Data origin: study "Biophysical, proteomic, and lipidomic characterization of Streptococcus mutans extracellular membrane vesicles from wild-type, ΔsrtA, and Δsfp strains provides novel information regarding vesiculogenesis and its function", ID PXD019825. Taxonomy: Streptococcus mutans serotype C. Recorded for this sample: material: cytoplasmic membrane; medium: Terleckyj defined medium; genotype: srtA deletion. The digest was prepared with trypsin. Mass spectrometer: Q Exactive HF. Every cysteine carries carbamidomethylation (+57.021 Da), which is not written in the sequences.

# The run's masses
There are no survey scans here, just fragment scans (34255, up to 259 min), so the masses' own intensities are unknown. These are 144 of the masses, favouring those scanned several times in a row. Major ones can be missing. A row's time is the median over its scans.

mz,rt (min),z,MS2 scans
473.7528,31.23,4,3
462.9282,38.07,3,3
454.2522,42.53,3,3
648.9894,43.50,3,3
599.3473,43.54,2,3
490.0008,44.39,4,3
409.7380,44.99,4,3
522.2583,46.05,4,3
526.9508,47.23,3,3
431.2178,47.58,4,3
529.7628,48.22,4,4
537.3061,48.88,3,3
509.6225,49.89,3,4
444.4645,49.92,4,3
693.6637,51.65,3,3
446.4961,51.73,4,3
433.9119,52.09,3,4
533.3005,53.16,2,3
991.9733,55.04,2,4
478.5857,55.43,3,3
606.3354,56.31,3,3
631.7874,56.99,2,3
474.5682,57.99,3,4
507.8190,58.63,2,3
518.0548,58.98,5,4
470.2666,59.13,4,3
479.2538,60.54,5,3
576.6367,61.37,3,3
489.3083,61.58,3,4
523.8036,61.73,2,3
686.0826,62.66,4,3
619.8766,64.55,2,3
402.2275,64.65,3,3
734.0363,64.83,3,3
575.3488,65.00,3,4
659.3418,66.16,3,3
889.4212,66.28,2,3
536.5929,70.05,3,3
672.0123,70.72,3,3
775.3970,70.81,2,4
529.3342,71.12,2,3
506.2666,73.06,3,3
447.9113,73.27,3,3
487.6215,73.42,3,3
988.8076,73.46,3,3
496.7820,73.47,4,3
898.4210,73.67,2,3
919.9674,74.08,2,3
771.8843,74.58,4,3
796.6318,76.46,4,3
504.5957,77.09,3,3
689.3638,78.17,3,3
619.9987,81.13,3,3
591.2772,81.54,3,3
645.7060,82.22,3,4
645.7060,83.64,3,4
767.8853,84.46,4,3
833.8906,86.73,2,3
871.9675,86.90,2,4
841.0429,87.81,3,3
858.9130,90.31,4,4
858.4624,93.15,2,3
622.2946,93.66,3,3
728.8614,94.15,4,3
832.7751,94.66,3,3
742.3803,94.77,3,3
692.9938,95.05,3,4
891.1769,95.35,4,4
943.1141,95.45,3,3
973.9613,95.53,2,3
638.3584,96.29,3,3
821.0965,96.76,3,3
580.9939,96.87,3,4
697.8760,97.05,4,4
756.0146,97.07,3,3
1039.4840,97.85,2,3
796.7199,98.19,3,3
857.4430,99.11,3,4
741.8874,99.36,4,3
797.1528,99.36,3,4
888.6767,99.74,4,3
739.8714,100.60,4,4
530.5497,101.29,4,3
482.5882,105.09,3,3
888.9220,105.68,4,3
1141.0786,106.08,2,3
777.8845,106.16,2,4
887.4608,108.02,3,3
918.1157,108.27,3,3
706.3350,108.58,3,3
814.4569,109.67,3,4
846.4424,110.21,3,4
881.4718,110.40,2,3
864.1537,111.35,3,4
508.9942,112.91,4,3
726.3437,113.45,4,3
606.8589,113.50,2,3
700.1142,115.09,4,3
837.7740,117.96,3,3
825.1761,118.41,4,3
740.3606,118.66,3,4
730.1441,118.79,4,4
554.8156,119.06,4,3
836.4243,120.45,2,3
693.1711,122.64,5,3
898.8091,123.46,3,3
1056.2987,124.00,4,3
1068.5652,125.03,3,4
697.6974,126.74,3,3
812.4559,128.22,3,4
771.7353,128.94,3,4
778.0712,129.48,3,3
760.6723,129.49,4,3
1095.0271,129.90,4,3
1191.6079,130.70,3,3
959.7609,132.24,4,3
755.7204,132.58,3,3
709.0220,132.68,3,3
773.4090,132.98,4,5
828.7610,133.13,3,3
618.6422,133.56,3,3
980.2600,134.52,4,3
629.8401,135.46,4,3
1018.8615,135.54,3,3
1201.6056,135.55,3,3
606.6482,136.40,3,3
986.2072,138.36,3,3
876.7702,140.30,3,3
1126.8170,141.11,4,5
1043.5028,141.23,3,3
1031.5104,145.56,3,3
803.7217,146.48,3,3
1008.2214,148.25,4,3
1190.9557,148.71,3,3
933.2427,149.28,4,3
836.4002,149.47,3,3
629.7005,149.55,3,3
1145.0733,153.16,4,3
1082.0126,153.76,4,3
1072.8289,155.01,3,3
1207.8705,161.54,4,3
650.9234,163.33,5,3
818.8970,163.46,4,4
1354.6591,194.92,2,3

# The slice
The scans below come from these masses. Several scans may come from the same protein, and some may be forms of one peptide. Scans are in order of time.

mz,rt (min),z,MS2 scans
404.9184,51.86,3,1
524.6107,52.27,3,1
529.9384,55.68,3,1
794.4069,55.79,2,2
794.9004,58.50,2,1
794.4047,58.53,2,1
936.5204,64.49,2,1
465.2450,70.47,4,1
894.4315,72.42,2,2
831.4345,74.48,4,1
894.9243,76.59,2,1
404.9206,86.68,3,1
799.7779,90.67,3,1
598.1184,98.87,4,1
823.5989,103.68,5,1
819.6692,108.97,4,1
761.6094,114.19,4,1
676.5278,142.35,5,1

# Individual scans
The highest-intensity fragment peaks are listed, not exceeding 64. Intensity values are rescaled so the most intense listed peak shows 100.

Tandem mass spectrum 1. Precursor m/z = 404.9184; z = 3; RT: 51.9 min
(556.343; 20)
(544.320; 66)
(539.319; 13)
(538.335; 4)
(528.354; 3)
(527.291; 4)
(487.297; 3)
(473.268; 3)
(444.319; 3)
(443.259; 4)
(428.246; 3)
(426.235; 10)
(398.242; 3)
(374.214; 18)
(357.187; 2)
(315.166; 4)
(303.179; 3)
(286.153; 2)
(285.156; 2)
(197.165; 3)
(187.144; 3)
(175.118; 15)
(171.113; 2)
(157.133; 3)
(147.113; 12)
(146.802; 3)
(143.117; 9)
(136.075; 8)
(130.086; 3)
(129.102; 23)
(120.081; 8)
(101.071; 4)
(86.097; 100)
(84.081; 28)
Sequence: KLSNLLGLAQR (prob. 0.99)
Labelled peaks: 84.081 immonium K-17 | 86.097 immonium L/I | 101.071 immonium Q | 143.117 LG-28 internal | 171.113 LG internal | 175.118 y1 | 286.153 y2-17 | 303.179 y2 | 315.166 LSN internal | 357.187 y3-17 | 374.214 y3 | 426.235 b4-17 | 428.246 LSNL internal | 443.259 b4 | 487.297 y4 | 527.291 y5-17 | 538.335 b5-18 | 539.319 b5-17 | 544.320 y5 | 556.343 b5

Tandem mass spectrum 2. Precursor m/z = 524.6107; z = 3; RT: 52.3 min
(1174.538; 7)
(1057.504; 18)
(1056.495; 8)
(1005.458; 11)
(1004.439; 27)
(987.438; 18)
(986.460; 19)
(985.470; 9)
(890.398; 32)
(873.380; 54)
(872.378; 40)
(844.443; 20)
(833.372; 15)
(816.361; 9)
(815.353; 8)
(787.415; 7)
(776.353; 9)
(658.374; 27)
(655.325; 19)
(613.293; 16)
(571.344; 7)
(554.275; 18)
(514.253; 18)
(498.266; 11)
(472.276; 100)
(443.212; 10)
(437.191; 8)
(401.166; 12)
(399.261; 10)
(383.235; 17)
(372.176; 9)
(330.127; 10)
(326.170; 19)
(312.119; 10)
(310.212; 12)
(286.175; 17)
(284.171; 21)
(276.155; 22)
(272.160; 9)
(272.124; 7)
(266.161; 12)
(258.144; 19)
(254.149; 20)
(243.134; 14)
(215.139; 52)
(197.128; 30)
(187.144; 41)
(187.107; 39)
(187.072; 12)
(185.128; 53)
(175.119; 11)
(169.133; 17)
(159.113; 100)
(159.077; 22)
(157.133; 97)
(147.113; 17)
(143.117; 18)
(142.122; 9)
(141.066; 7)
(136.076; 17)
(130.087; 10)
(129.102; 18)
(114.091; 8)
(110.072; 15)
Sequence: IEEAALTGESVPVEK (prob. 0.99)
Labelled peaks: 129.102 y1-18 | 130.087 y1-17 | 147.113 y1 | 215.139 a2 | 243.134 b2 | 254.149 LTG-18 internal | 258.144 y2-18 | 272.124 EAA internal | 272.160 LTG internal | 276.155 y2 | 286.175 y5^2 | 312.119 EEA-18 internal | 326.170 PVE internal | 330.127 EEA internal | 372.176 b3 | 401.166 EEAA internal | 443.212 b4 | 472.276 y4 | 514.253 b5 | 571.344 y5 | 658.374 y6 | 787.415 y7 | 844.443 y8
Probable co-eluting peptide: ALLTGLNGGYDDVHK/3 at m/z 524.94, with 185.128 b2 | 284.171 y2 | 399.261 b4 | 498.266 y4 | 613.293 y5 | 776.353 y6 | 833.372 y7 | 890.398 y8 | 1004.439 y9

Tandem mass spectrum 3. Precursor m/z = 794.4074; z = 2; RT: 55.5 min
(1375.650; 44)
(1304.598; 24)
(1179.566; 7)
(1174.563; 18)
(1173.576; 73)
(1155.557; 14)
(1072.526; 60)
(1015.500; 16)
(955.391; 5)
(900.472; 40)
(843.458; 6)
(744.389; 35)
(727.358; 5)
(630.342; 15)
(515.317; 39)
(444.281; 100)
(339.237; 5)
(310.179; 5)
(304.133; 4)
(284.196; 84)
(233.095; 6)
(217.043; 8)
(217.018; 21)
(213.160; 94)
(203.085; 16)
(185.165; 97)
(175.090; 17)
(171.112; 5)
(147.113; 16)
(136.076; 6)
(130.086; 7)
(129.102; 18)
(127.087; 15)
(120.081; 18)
Sequence: IVAMTGDGVNDAPSLK (prob. 0.99)
Labelled peaks: 129.102 y1-18 | 130.086 y1-17 | 147.113 y1 | 171.112 VA internal | 175.090 AM-28 internal | 185.165 a2 | 203.085 AM internal | 213.160 b2 | 233.095 MT internal | 284.196 b3 | 304.133 AMT internal | 444.281 y4 | 515.317 y5 | 630.342 y6 | 744.389 y7 | 843.458 y8 | 900.472 y9 | 1015.500 y10 | 1072.526 y11 | 1155.557 y12-18 | 1173.576 y12 | 1304.598 y13 | 1375.650 y14

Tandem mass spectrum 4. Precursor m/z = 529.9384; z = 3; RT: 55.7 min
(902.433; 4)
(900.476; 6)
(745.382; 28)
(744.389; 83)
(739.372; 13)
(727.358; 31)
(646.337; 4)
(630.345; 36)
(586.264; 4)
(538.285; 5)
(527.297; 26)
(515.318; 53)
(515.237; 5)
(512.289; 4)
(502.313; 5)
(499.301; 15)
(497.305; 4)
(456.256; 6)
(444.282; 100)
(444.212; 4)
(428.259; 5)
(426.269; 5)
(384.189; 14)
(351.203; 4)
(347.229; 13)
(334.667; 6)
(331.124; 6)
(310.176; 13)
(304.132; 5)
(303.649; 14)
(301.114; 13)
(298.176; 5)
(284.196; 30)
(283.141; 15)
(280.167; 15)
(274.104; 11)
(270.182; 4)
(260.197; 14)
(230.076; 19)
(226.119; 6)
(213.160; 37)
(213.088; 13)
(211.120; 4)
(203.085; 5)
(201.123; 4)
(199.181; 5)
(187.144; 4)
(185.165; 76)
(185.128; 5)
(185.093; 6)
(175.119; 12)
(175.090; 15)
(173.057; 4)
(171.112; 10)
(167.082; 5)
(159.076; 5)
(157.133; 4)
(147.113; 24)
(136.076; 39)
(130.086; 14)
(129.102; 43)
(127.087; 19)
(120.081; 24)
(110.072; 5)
Same neutral mass as scan 3, at another charge and at about the same time. The peaks in common include that scan's b2, b3, y1, y4, y5, y6, y7 and y9.
Sequence: IVAMTGDGVNDAPSLK (prob. 0.99)
Labelled peaks: 129.102 y1-18 | 130.086 y1-17 | 147.113 y1 | 159.076 TG internal | 167.082 PS-18 internal | 171.112 VA internal | 173.057 GD internal | 175.090 AM-28 internal | 185.093 PS internal | 185.165 a2 | 201.123 SL internal | 203.085 AM internal | 213.160 b2 | 230.076 ND internal | 260.197 y2 | 274.104 TGD internal | 280.167 PSL-18 internal | 284.196 b3 | 298.176 PSL internal | 301.114 NDA internal | 304.132 AMT internal | 331.124 TGDG internal | 347.229 y3 | 426.269 y4-18 | 444.282 y4 | 497.305 y5-18 | 515.318 y5 | 630.345 y6 | 744.389 y7 | 900.476 y9

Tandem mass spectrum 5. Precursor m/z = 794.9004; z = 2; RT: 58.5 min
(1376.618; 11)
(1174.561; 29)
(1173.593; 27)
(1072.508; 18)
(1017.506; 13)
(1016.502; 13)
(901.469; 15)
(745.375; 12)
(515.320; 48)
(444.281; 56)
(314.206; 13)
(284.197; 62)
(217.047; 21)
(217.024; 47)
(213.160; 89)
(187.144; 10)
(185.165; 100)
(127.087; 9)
Relative to scan 3, this peptide measures about 0.99 Da heavier. Shared peaks include scan 3's b2, b3, y4 and y5. Moved by the same mass: that scan's y7 to 745.375, y9 to 901.469, y10 to 1016.502, y12 to 1174.561, y14 to 1376.618.
Sequence: IVAMTGDGVN[Deamidated]DAPSLK (prob. 0.95)
Labelled peaks: 185.165 a2 | 213.160 b2 | 284.197 b3 | 444.281 y4 | 515.320 y5 | 745.375 y7 | 901.469 y9 | 1016.502 y10 | 1017.506 y10 iso1 | 1174.561 y12 | 1376.618 y14

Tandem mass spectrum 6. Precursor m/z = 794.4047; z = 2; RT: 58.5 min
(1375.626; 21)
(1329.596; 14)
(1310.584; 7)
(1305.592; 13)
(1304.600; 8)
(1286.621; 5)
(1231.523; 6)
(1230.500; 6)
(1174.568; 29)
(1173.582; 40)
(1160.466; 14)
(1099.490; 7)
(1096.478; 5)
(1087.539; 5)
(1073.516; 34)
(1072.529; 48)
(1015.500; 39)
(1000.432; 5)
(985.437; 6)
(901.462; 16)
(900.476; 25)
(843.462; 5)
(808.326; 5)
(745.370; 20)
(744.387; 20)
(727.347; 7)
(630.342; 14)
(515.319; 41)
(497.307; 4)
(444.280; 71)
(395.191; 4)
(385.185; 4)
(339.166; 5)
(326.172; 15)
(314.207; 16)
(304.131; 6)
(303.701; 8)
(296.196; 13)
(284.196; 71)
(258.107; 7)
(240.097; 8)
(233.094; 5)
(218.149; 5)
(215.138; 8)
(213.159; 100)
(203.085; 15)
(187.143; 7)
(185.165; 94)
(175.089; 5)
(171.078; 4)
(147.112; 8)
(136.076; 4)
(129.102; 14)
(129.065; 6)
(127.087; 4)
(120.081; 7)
Same neutral mass as scan 4, at another charge, but 3 min later. Recurring here: scan 4's b2, b3, y1, y4, y5, y6, y7 and y9.
Sequence: IVAMTGDGVNDAPSLK (prob. 0.99)
Labelled peaks: 129.102 y1-18 | 147.112 y1 | 175.089 AM-28 internal | 185.165 a2 | 203.085 AM internal | 213.159 b2 | 233.094 MT internal | 284.196 b3 | 304.131 AMT internal | 444.280 y4 | 497.307 y5-18 | 515.319 y5 | 630.342 y6 | 727.347 b8-18 | 744.387 y7 | 843.462 y8 | 900.476 y9 | 1015.500 y10 | 1072.529 y11 | 1173.582 y12 | 1286.621 y13-18 | 1304.600 y13 | 1305.592 y13 iso1 | 1310.584 b14-18 | 1375.626 y14

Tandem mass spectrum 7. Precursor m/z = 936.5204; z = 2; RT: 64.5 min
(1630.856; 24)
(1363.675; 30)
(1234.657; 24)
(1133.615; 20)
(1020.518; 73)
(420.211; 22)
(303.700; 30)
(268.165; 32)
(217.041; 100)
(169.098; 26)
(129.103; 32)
Sequence: KLPAVETLGSTEIIASDK (prob. 0.90)
Labelled peaks: 129.103 y1-18 | 169.098 PA internal | 268.165 PAV internal | 420.211 y4 | 1020.518 y10 | 1133.615 y11 | 1234.657 y12 | 1363.675 y13 | 1630.856 y16

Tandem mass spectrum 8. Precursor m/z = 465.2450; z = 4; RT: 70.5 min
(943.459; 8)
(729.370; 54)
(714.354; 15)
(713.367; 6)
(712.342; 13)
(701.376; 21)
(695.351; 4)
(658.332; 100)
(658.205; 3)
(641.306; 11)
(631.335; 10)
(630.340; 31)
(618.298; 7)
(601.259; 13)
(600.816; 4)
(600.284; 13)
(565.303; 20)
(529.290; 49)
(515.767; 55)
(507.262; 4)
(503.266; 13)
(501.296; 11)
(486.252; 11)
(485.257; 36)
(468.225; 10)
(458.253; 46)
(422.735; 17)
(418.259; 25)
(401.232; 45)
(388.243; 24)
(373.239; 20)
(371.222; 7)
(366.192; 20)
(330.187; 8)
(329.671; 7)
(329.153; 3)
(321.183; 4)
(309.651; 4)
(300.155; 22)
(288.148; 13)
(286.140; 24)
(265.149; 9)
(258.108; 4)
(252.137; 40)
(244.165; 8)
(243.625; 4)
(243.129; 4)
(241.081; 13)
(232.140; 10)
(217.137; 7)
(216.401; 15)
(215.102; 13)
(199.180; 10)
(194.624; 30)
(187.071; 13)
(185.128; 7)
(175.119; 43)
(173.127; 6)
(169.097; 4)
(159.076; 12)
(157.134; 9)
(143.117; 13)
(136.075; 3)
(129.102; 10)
Sequence: VAVVCTTGRGTAHMIER (prob. 0.35)
Labelled peaks: 143.117 a2 | 175.119 y1 | 529.290 b5 | 630.340 b6 | 712.342 b14-18^2 | 713.367 b7-18

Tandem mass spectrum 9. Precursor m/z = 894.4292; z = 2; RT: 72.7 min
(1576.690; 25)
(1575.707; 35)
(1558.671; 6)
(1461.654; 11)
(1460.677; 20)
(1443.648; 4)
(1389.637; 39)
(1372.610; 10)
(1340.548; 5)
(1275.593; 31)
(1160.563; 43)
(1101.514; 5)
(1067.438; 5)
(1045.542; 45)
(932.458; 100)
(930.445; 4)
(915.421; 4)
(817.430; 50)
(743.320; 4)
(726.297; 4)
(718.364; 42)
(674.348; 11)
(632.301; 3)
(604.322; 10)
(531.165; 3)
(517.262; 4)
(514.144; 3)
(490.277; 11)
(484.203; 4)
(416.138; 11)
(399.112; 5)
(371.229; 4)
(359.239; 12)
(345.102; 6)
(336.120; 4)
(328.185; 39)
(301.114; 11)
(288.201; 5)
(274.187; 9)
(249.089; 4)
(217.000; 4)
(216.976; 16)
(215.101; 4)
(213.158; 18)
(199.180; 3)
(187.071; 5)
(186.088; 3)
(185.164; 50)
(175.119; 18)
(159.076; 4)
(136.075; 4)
Sequence: LVDANDDIDVNNMALR (prob. 0.99)
Labelled peaks: 159.076 DA-28 internal | 175.119 y1 | 185.164 a2 | 186.088 AN internal | 187.071 DA internal | 213.158 b2 | 215.101 VD internal | 288.201 y2 | 301.114 DAN internal | 328.185 b3 | 345.102 NDD internal | 359.239 y3 | 416.138 DAND internal | 490.277 y4 | 604.322 y5 | 718.364 y6 | 726.297 b7-17 | 743.320 b7 | 817.430 y7 | 915.421 y8-17 | 932.458 y8 | 1045.542 y9 | 1160.563 y10 | 1275.593 y11 | 1372.610 y12-17 | 1389.637 y12 | 1443.648 y13-17 | 1460.677 y13 | 1558.671 y14-17 | 1575.707 y14

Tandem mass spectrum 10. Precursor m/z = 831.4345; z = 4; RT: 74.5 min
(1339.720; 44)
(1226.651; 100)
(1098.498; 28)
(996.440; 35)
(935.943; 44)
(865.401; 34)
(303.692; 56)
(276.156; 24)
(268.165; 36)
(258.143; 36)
Sequence: KLPAVETLGSTEIIASDKTGTLTMNQM[Oxidation]TVEK (prob. 0.60)
Labelled peaks: 258.143 y2-18 | 268.165 PAV internal | 276.156 y2 | 865.401 y7 | 935.943 y17^2 | 996.440 y8 | 1226.651 b12 | 1339.720 b13

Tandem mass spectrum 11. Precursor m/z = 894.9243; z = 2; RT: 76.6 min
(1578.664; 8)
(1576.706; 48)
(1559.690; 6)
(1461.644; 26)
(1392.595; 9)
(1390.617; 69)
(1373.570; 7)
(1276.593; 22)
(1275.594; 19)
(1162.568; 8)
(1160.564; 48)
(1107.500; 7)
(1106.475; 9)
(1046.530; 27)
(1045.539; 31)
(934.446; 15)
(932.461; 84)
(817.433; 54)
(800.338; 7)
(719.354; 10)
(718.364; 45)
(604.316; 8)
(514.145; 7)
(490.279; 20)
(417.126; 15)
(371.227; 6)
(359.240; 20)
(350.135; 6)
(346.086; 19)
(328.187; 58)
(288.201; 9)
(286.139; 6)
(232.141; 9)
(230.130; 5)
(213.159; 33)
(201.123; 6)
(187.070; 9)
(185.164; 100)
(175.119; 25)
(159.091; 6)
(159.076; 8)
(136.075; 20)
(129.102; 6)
Relative to scan 9, the neutral mass is about 0.99 Da heavier. Shared peaks include scan 9's y4, y5, y6, y7, y8, y9, y10 and y11. Moved by the same mass: scan 9's y12 to 1390.617, y13 to 1461.644, y14 to 1576.706.
Sequence: LVDAN[Deamidated]DDIDVNNMALR (prob. 0.98)
Labelled peaks: 159.076 DA-28 internal | 175.119 y1 | 185.164 a2 | 187.070 DA internal | 213.159 b2 | 286.139 VDA internal | 288.201 y2 | 328.187 b3 | 346.086 N[Deamidated]DD internal | 359.240 y3 | 417.126 DAN[Deamidated]D internal | 490.279 y4 | 604.316 y5 | 718.364 y6 | 817.433 y7 | 932.461 y8 | 1045.539 y9 | 1160.564 y10 | 1275.594 y11 | 1276.593 y11 iso1 | 1390.617 y12 | 1461.644 y13 | 1576.706 y14

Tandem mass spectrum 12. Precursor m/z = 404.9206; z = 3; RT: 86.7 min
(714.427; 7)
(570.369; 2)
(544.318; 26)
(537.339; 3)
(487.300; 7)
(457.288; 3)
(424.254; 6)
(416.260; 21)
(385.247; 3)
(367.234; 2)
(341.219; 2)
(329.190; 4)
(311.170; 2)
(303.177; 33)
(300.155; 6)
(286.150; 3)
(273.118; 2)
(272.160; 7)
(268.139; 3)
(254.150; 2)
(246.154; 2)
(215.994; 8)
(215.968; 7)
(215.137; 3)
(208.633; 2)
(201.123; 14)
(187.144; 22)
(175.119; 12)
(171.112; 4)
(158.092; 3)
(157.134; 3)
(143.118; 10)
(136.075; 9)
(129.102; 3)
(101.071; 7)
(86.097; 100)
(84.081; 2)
Sequence: TLGIIGLGAIGAR as its M+1 isotope (prob. 0.90)
Labelled peaks: 86.097 immonium L/I | 143.118 LG-28 internal | 158.092 y1-17 | 171.112 LG internal | 175.119 y1 | 187.144 a2 | 208.633 y4^2 | 215.137 b2 | 246.154 y2 | 254.150 b3-18 | 272.160 b3 | 286.150 y3-17 | 303.177 y3 | 341.219 GIIG internal | 367.234 b4-18 | 385.247 b4 | 416.260 y4 | 487.300 y5 | 537.339 b6-18 | 544.318 y6 | 714.427 y8

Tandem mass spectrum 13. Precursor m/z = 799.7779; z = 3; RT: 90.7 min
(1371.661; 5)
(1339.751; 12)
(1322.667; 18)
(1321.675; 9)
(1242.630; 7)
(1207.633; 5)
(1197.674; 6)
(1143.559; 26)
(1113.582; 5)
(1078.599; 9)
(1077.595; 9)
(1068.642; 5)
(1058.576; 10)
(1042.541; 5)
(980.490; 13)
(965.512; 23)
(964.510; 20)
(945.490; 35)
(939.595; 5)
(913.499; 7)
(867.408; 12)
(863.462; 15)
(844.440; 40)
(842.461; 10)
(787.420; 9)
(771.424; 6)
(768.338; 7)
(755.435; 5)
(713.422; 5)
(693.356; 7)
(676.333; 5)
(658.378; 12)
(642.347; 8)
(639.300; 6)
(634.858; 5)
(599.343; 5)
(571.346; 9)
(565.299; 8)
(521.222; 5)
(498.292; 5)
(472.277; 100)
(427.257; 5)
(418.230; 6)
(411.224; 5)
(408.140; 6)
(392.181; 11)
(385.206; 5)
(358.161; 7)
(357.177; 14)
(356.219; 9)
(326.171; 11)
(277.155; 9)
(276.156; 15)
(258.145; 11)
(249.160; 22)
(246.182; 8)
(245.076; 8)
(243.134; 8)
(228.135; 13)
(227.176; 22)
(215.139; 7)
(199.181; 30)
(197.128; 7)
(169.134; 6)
Relative to scan 2, this peptide measures about 825.50 Da heavier. Recurring here: scan 2's y2, y4, y5, y6, y7 and y8. Moved by the same mass: that scan's b3 to 1197.674 (b11 here), b5 to 1339.751 (b13 here).
Sequence: LLEAASLKIEEAALTGESVPVEK (prob. 0.99)
Labelled peaks: 169.134 VP-28 internal | 197.128 VP internal | 199.181 a2 | 215.139 LT internal | 227.176 b2 | 243.134 LE internal | 258.145 y2-18 | 276.156 y2 | 326.171 PVE internal | 356.219 b3 | 385.206 y7-18^2 | 427.257 b4 | 472.277 y4 | 498.292 b5 | 571.346 y5 | 599.343 b11^2 | 634.858 b12^2 | 658.378 y6 | 787.420 y7 | 844.440 y8 | 939.595 b9 | 945.490 y9 | 1058.576 y10 | 1197.674 b11 | 1339.751 b13
Probable co-eluting peptide: LNEVYLVESEFEK/2 at m/z 799.90, with 228.135 b2 | 357.177 b3 | 639.300 y5 | 768.338 y6 | 867.408 y7 | 980.490 y8 | 1143.559 y9 | 1242.630 y10 | 1371.661 y11

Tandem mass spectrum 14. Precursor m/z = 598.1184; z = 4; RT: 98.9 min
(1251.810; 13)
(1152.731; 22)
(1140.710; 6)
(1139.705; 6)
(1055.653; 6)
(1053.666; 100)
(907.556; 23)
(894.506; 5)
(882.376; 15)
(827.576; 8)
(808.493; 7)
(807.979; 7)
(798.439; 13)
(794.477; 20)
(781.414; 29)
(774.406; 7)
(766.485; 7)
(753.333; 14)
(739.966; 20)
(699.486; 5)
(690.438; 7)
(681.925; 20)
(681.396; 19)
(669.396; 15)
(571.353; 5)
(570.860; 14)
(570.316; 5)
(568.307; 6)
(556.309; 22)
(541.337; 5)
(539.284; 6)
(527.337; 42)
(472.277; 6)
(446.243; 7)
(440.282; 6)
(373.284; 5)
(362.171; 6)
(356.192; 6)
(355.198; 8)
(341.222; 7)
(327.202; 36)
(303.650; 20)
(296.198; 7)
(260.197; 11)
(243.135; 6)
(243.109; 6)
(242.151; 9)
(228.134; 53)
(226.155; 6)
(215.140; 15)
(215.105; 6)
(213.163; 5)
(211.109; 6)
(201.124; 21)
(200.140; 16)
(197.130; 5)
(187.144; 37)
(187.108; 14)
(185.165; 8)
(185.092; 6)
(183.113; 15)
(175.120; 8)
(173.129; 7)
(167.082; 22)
Sequence: none found

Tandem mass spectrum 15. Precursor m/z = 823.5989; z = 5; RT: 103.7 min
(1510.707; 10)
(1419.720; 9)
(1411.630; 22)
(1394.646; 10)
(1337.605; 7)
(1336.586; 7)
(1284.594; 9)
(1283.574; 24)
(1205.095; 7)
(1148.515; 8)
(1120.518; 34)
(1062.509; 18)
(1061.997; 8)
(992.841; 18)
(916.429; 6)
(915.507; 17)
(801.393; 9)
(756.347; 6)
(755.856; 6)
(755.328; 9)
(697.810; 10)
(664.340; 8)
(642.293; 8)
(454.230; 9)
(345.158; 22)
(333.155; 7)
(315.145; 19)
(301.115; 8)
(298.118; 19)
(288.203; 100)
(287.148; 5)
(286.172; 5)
Sequence: VMNFANDSKVDAN[Deamidated]GKLIGDPTETALVQYGFDHNFDIR as its M+1 isotope (prob. 0.65); VMNFAN[Deamidated]DSKVDANGKLIGDPTETALVQYGFDHNFDIR as its M+1 isotope (prob. 0.15); VMNFANDSKVDANGKLIGDPTETALVQYGFDHNFDIR as its M+2 isotope (prob. 0.05)
Labelled peaks, assuming the first: 288.203 y2 | 301.115 AND internal | 333.155 NFA internal | 345.158 b3 | 642.293 y10^2 | 664.340 y5 | 697.810 y11-17^2 | 755.856 y12^2 | 801.393 y6 | 916.429 y7 | 1061.997 y18^2 | 1120.518 y9 | 1283.574 y10 | 1411.630 y11 | 1510.707 y12

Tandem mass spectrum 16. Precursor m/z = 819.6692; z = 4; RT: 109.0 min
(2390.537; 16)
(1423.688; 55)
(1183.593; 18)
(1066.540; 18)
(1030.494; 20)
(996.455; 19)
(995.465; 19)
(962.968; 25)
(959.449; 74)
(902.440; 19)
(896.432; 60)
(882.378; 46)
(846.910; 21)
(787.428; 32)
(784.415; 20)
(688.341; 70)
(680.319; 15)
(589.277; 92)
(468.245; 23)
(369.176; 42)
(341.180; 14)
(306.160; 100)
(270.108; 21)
Sequence: DGHVTEIDSKELVPGDVVLLEAGDVVPADMR (prob. 0.90)
Labelled peaks: 270.108 PGD internal | 306.160 y2 | 369.176 VPGD internal | 468.245 PGDVV internal | 589.277 y5 | 688.341 y6 | 787.428 y7 | 846.910 b16^2 | 896.432 b17^2 | 902.440 y8 | 959.449 y9 | 1030.494 y10 | 1423.688 b13

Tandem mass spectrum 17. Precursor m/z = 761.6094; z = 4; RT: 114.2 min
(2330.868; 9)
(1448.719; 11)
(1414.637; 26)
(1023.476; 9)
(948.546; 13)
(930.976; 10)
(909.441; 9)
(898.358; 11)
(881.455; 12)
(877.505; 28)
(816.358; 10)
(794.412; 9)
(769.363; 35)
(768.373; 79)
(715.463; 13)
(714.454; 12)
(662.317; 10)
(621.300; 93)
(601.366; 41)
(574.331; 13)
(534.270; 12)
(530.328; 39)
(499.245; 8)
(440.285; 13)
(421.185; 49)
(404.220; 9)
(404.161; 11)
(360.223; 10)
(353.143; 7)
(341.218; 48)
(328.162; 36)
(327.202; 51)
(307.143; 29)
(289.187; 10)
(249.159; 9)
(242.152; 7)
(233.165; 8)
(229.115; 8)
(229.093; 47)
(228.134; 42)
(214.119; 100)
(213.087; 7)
Sequence: no confident match
Several fragments fit a peptide of similar m/z: NNVASVTFADNEAAYLAGIAAAK/3 at m/z 761.05, with 229.093 b2 | 289.187 y3 | 328.162 b3 | 360.223 y4 | 530.328 y6 | 601.366 y7 | 714.454 y8 | 948.546 y10

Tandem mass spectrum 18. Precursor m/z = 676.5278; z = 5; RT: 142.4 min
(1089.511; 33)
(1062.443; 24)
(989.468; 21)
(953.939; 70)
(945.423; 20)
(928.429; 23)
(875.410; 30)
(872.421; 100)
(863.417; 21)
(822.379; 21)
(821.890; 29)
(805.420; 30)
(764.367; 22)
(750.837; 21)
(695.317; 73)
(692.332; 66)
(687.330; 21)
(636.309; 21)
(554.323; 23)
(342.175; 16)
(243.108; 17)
Sequence: unidentified

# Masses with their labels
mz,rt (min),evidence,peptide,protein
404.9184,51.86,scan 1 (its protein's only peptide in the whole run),KLSNLLGLAQR,YlxQ-related RNA-binding protein (A0AAX1K081) (rests on one peptide)
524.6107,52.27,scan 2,IEEAALTGESVPVEK,P-type Ca(2+) transporter (Q8DV01)
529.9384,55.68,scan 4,IVAMTGDGVNDAPSLK,P-type Ca(2+) transporter (Q8DV01)
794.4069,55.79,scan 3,IVAMTGDGVNDAPSLK,P-type Ca(2+) transporter (Q8DV01)
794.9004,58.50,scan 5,IVAMTGDGVN[Deamidated]DAPSLK,P-type Ca(2+) transporter (Q8DV01)
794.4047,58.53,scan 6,IVAMTGDGVNDAPSLK,P-type Ca(2+) transporter (Q8DV01)
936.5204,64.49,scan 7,KLPAVETLGSTEIIASDK,P-type Ca(2+) transporter (Q8DV01)
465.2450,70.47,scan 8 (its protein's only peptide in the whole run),VAVVCTTGRGTAHMIER (only a guess),"PTS sugar transporter subunit IIA (A0AAX1K1E5), if the peptide is right (rests on one peptide)"
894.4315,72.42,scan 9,LVDANDDIDVNNMALR,P-type Ca(2+) transporter (Q8DV01)
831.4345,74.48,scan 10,KLPAVETLGSTEIIASDKTGTLTMNQM[Oxidation]TVEK (uncertain),"P-type Ca(2+) transporter (Q8DV01), if the peptide is right"
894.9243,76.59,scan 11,LVDAN[Deamidated]DDIDVNNMALR,P-type Ca(2+) transporter (Q8DV01)
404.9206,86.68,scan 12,TLGIIGLGAIGAR as its M+1 isotope,D-3-phosphoglycerate dehydrogenase (A0AAX1K2S6)
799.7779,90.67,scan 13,LLEAASLKIEEAALTGESVPVEK,P-type Ca(2+) transporter (Q8DV01)
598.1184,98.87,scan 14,no label,-
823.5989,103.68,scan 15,VMNFANDSKVDAN[Deamidated]GKLIGDPTETALVQYGFDHNFDIR as its M+1 isotope (uncertain),P-type Ca(2+) transporter (Q8DV01)
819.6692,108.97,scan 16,DGHVTEIDSKELVPGDVVLLEAGDVVPADMR,P-type Ca(2+) transporter (Q8DV01)
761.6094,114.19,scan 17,no label,-
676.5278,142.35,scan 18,no label,-

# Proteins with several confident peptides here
- Scans 2, 3, 4, 5, 6, 7, 9, 11, 13, 15 and 16: 7 peptides of P-type Ca(2+) transporter (SMU_723, Q8DV01). These scans cover residues 130-183, 320-337, 357-409 and 617-632 of its 893 residues. Scan 10 may belong here too.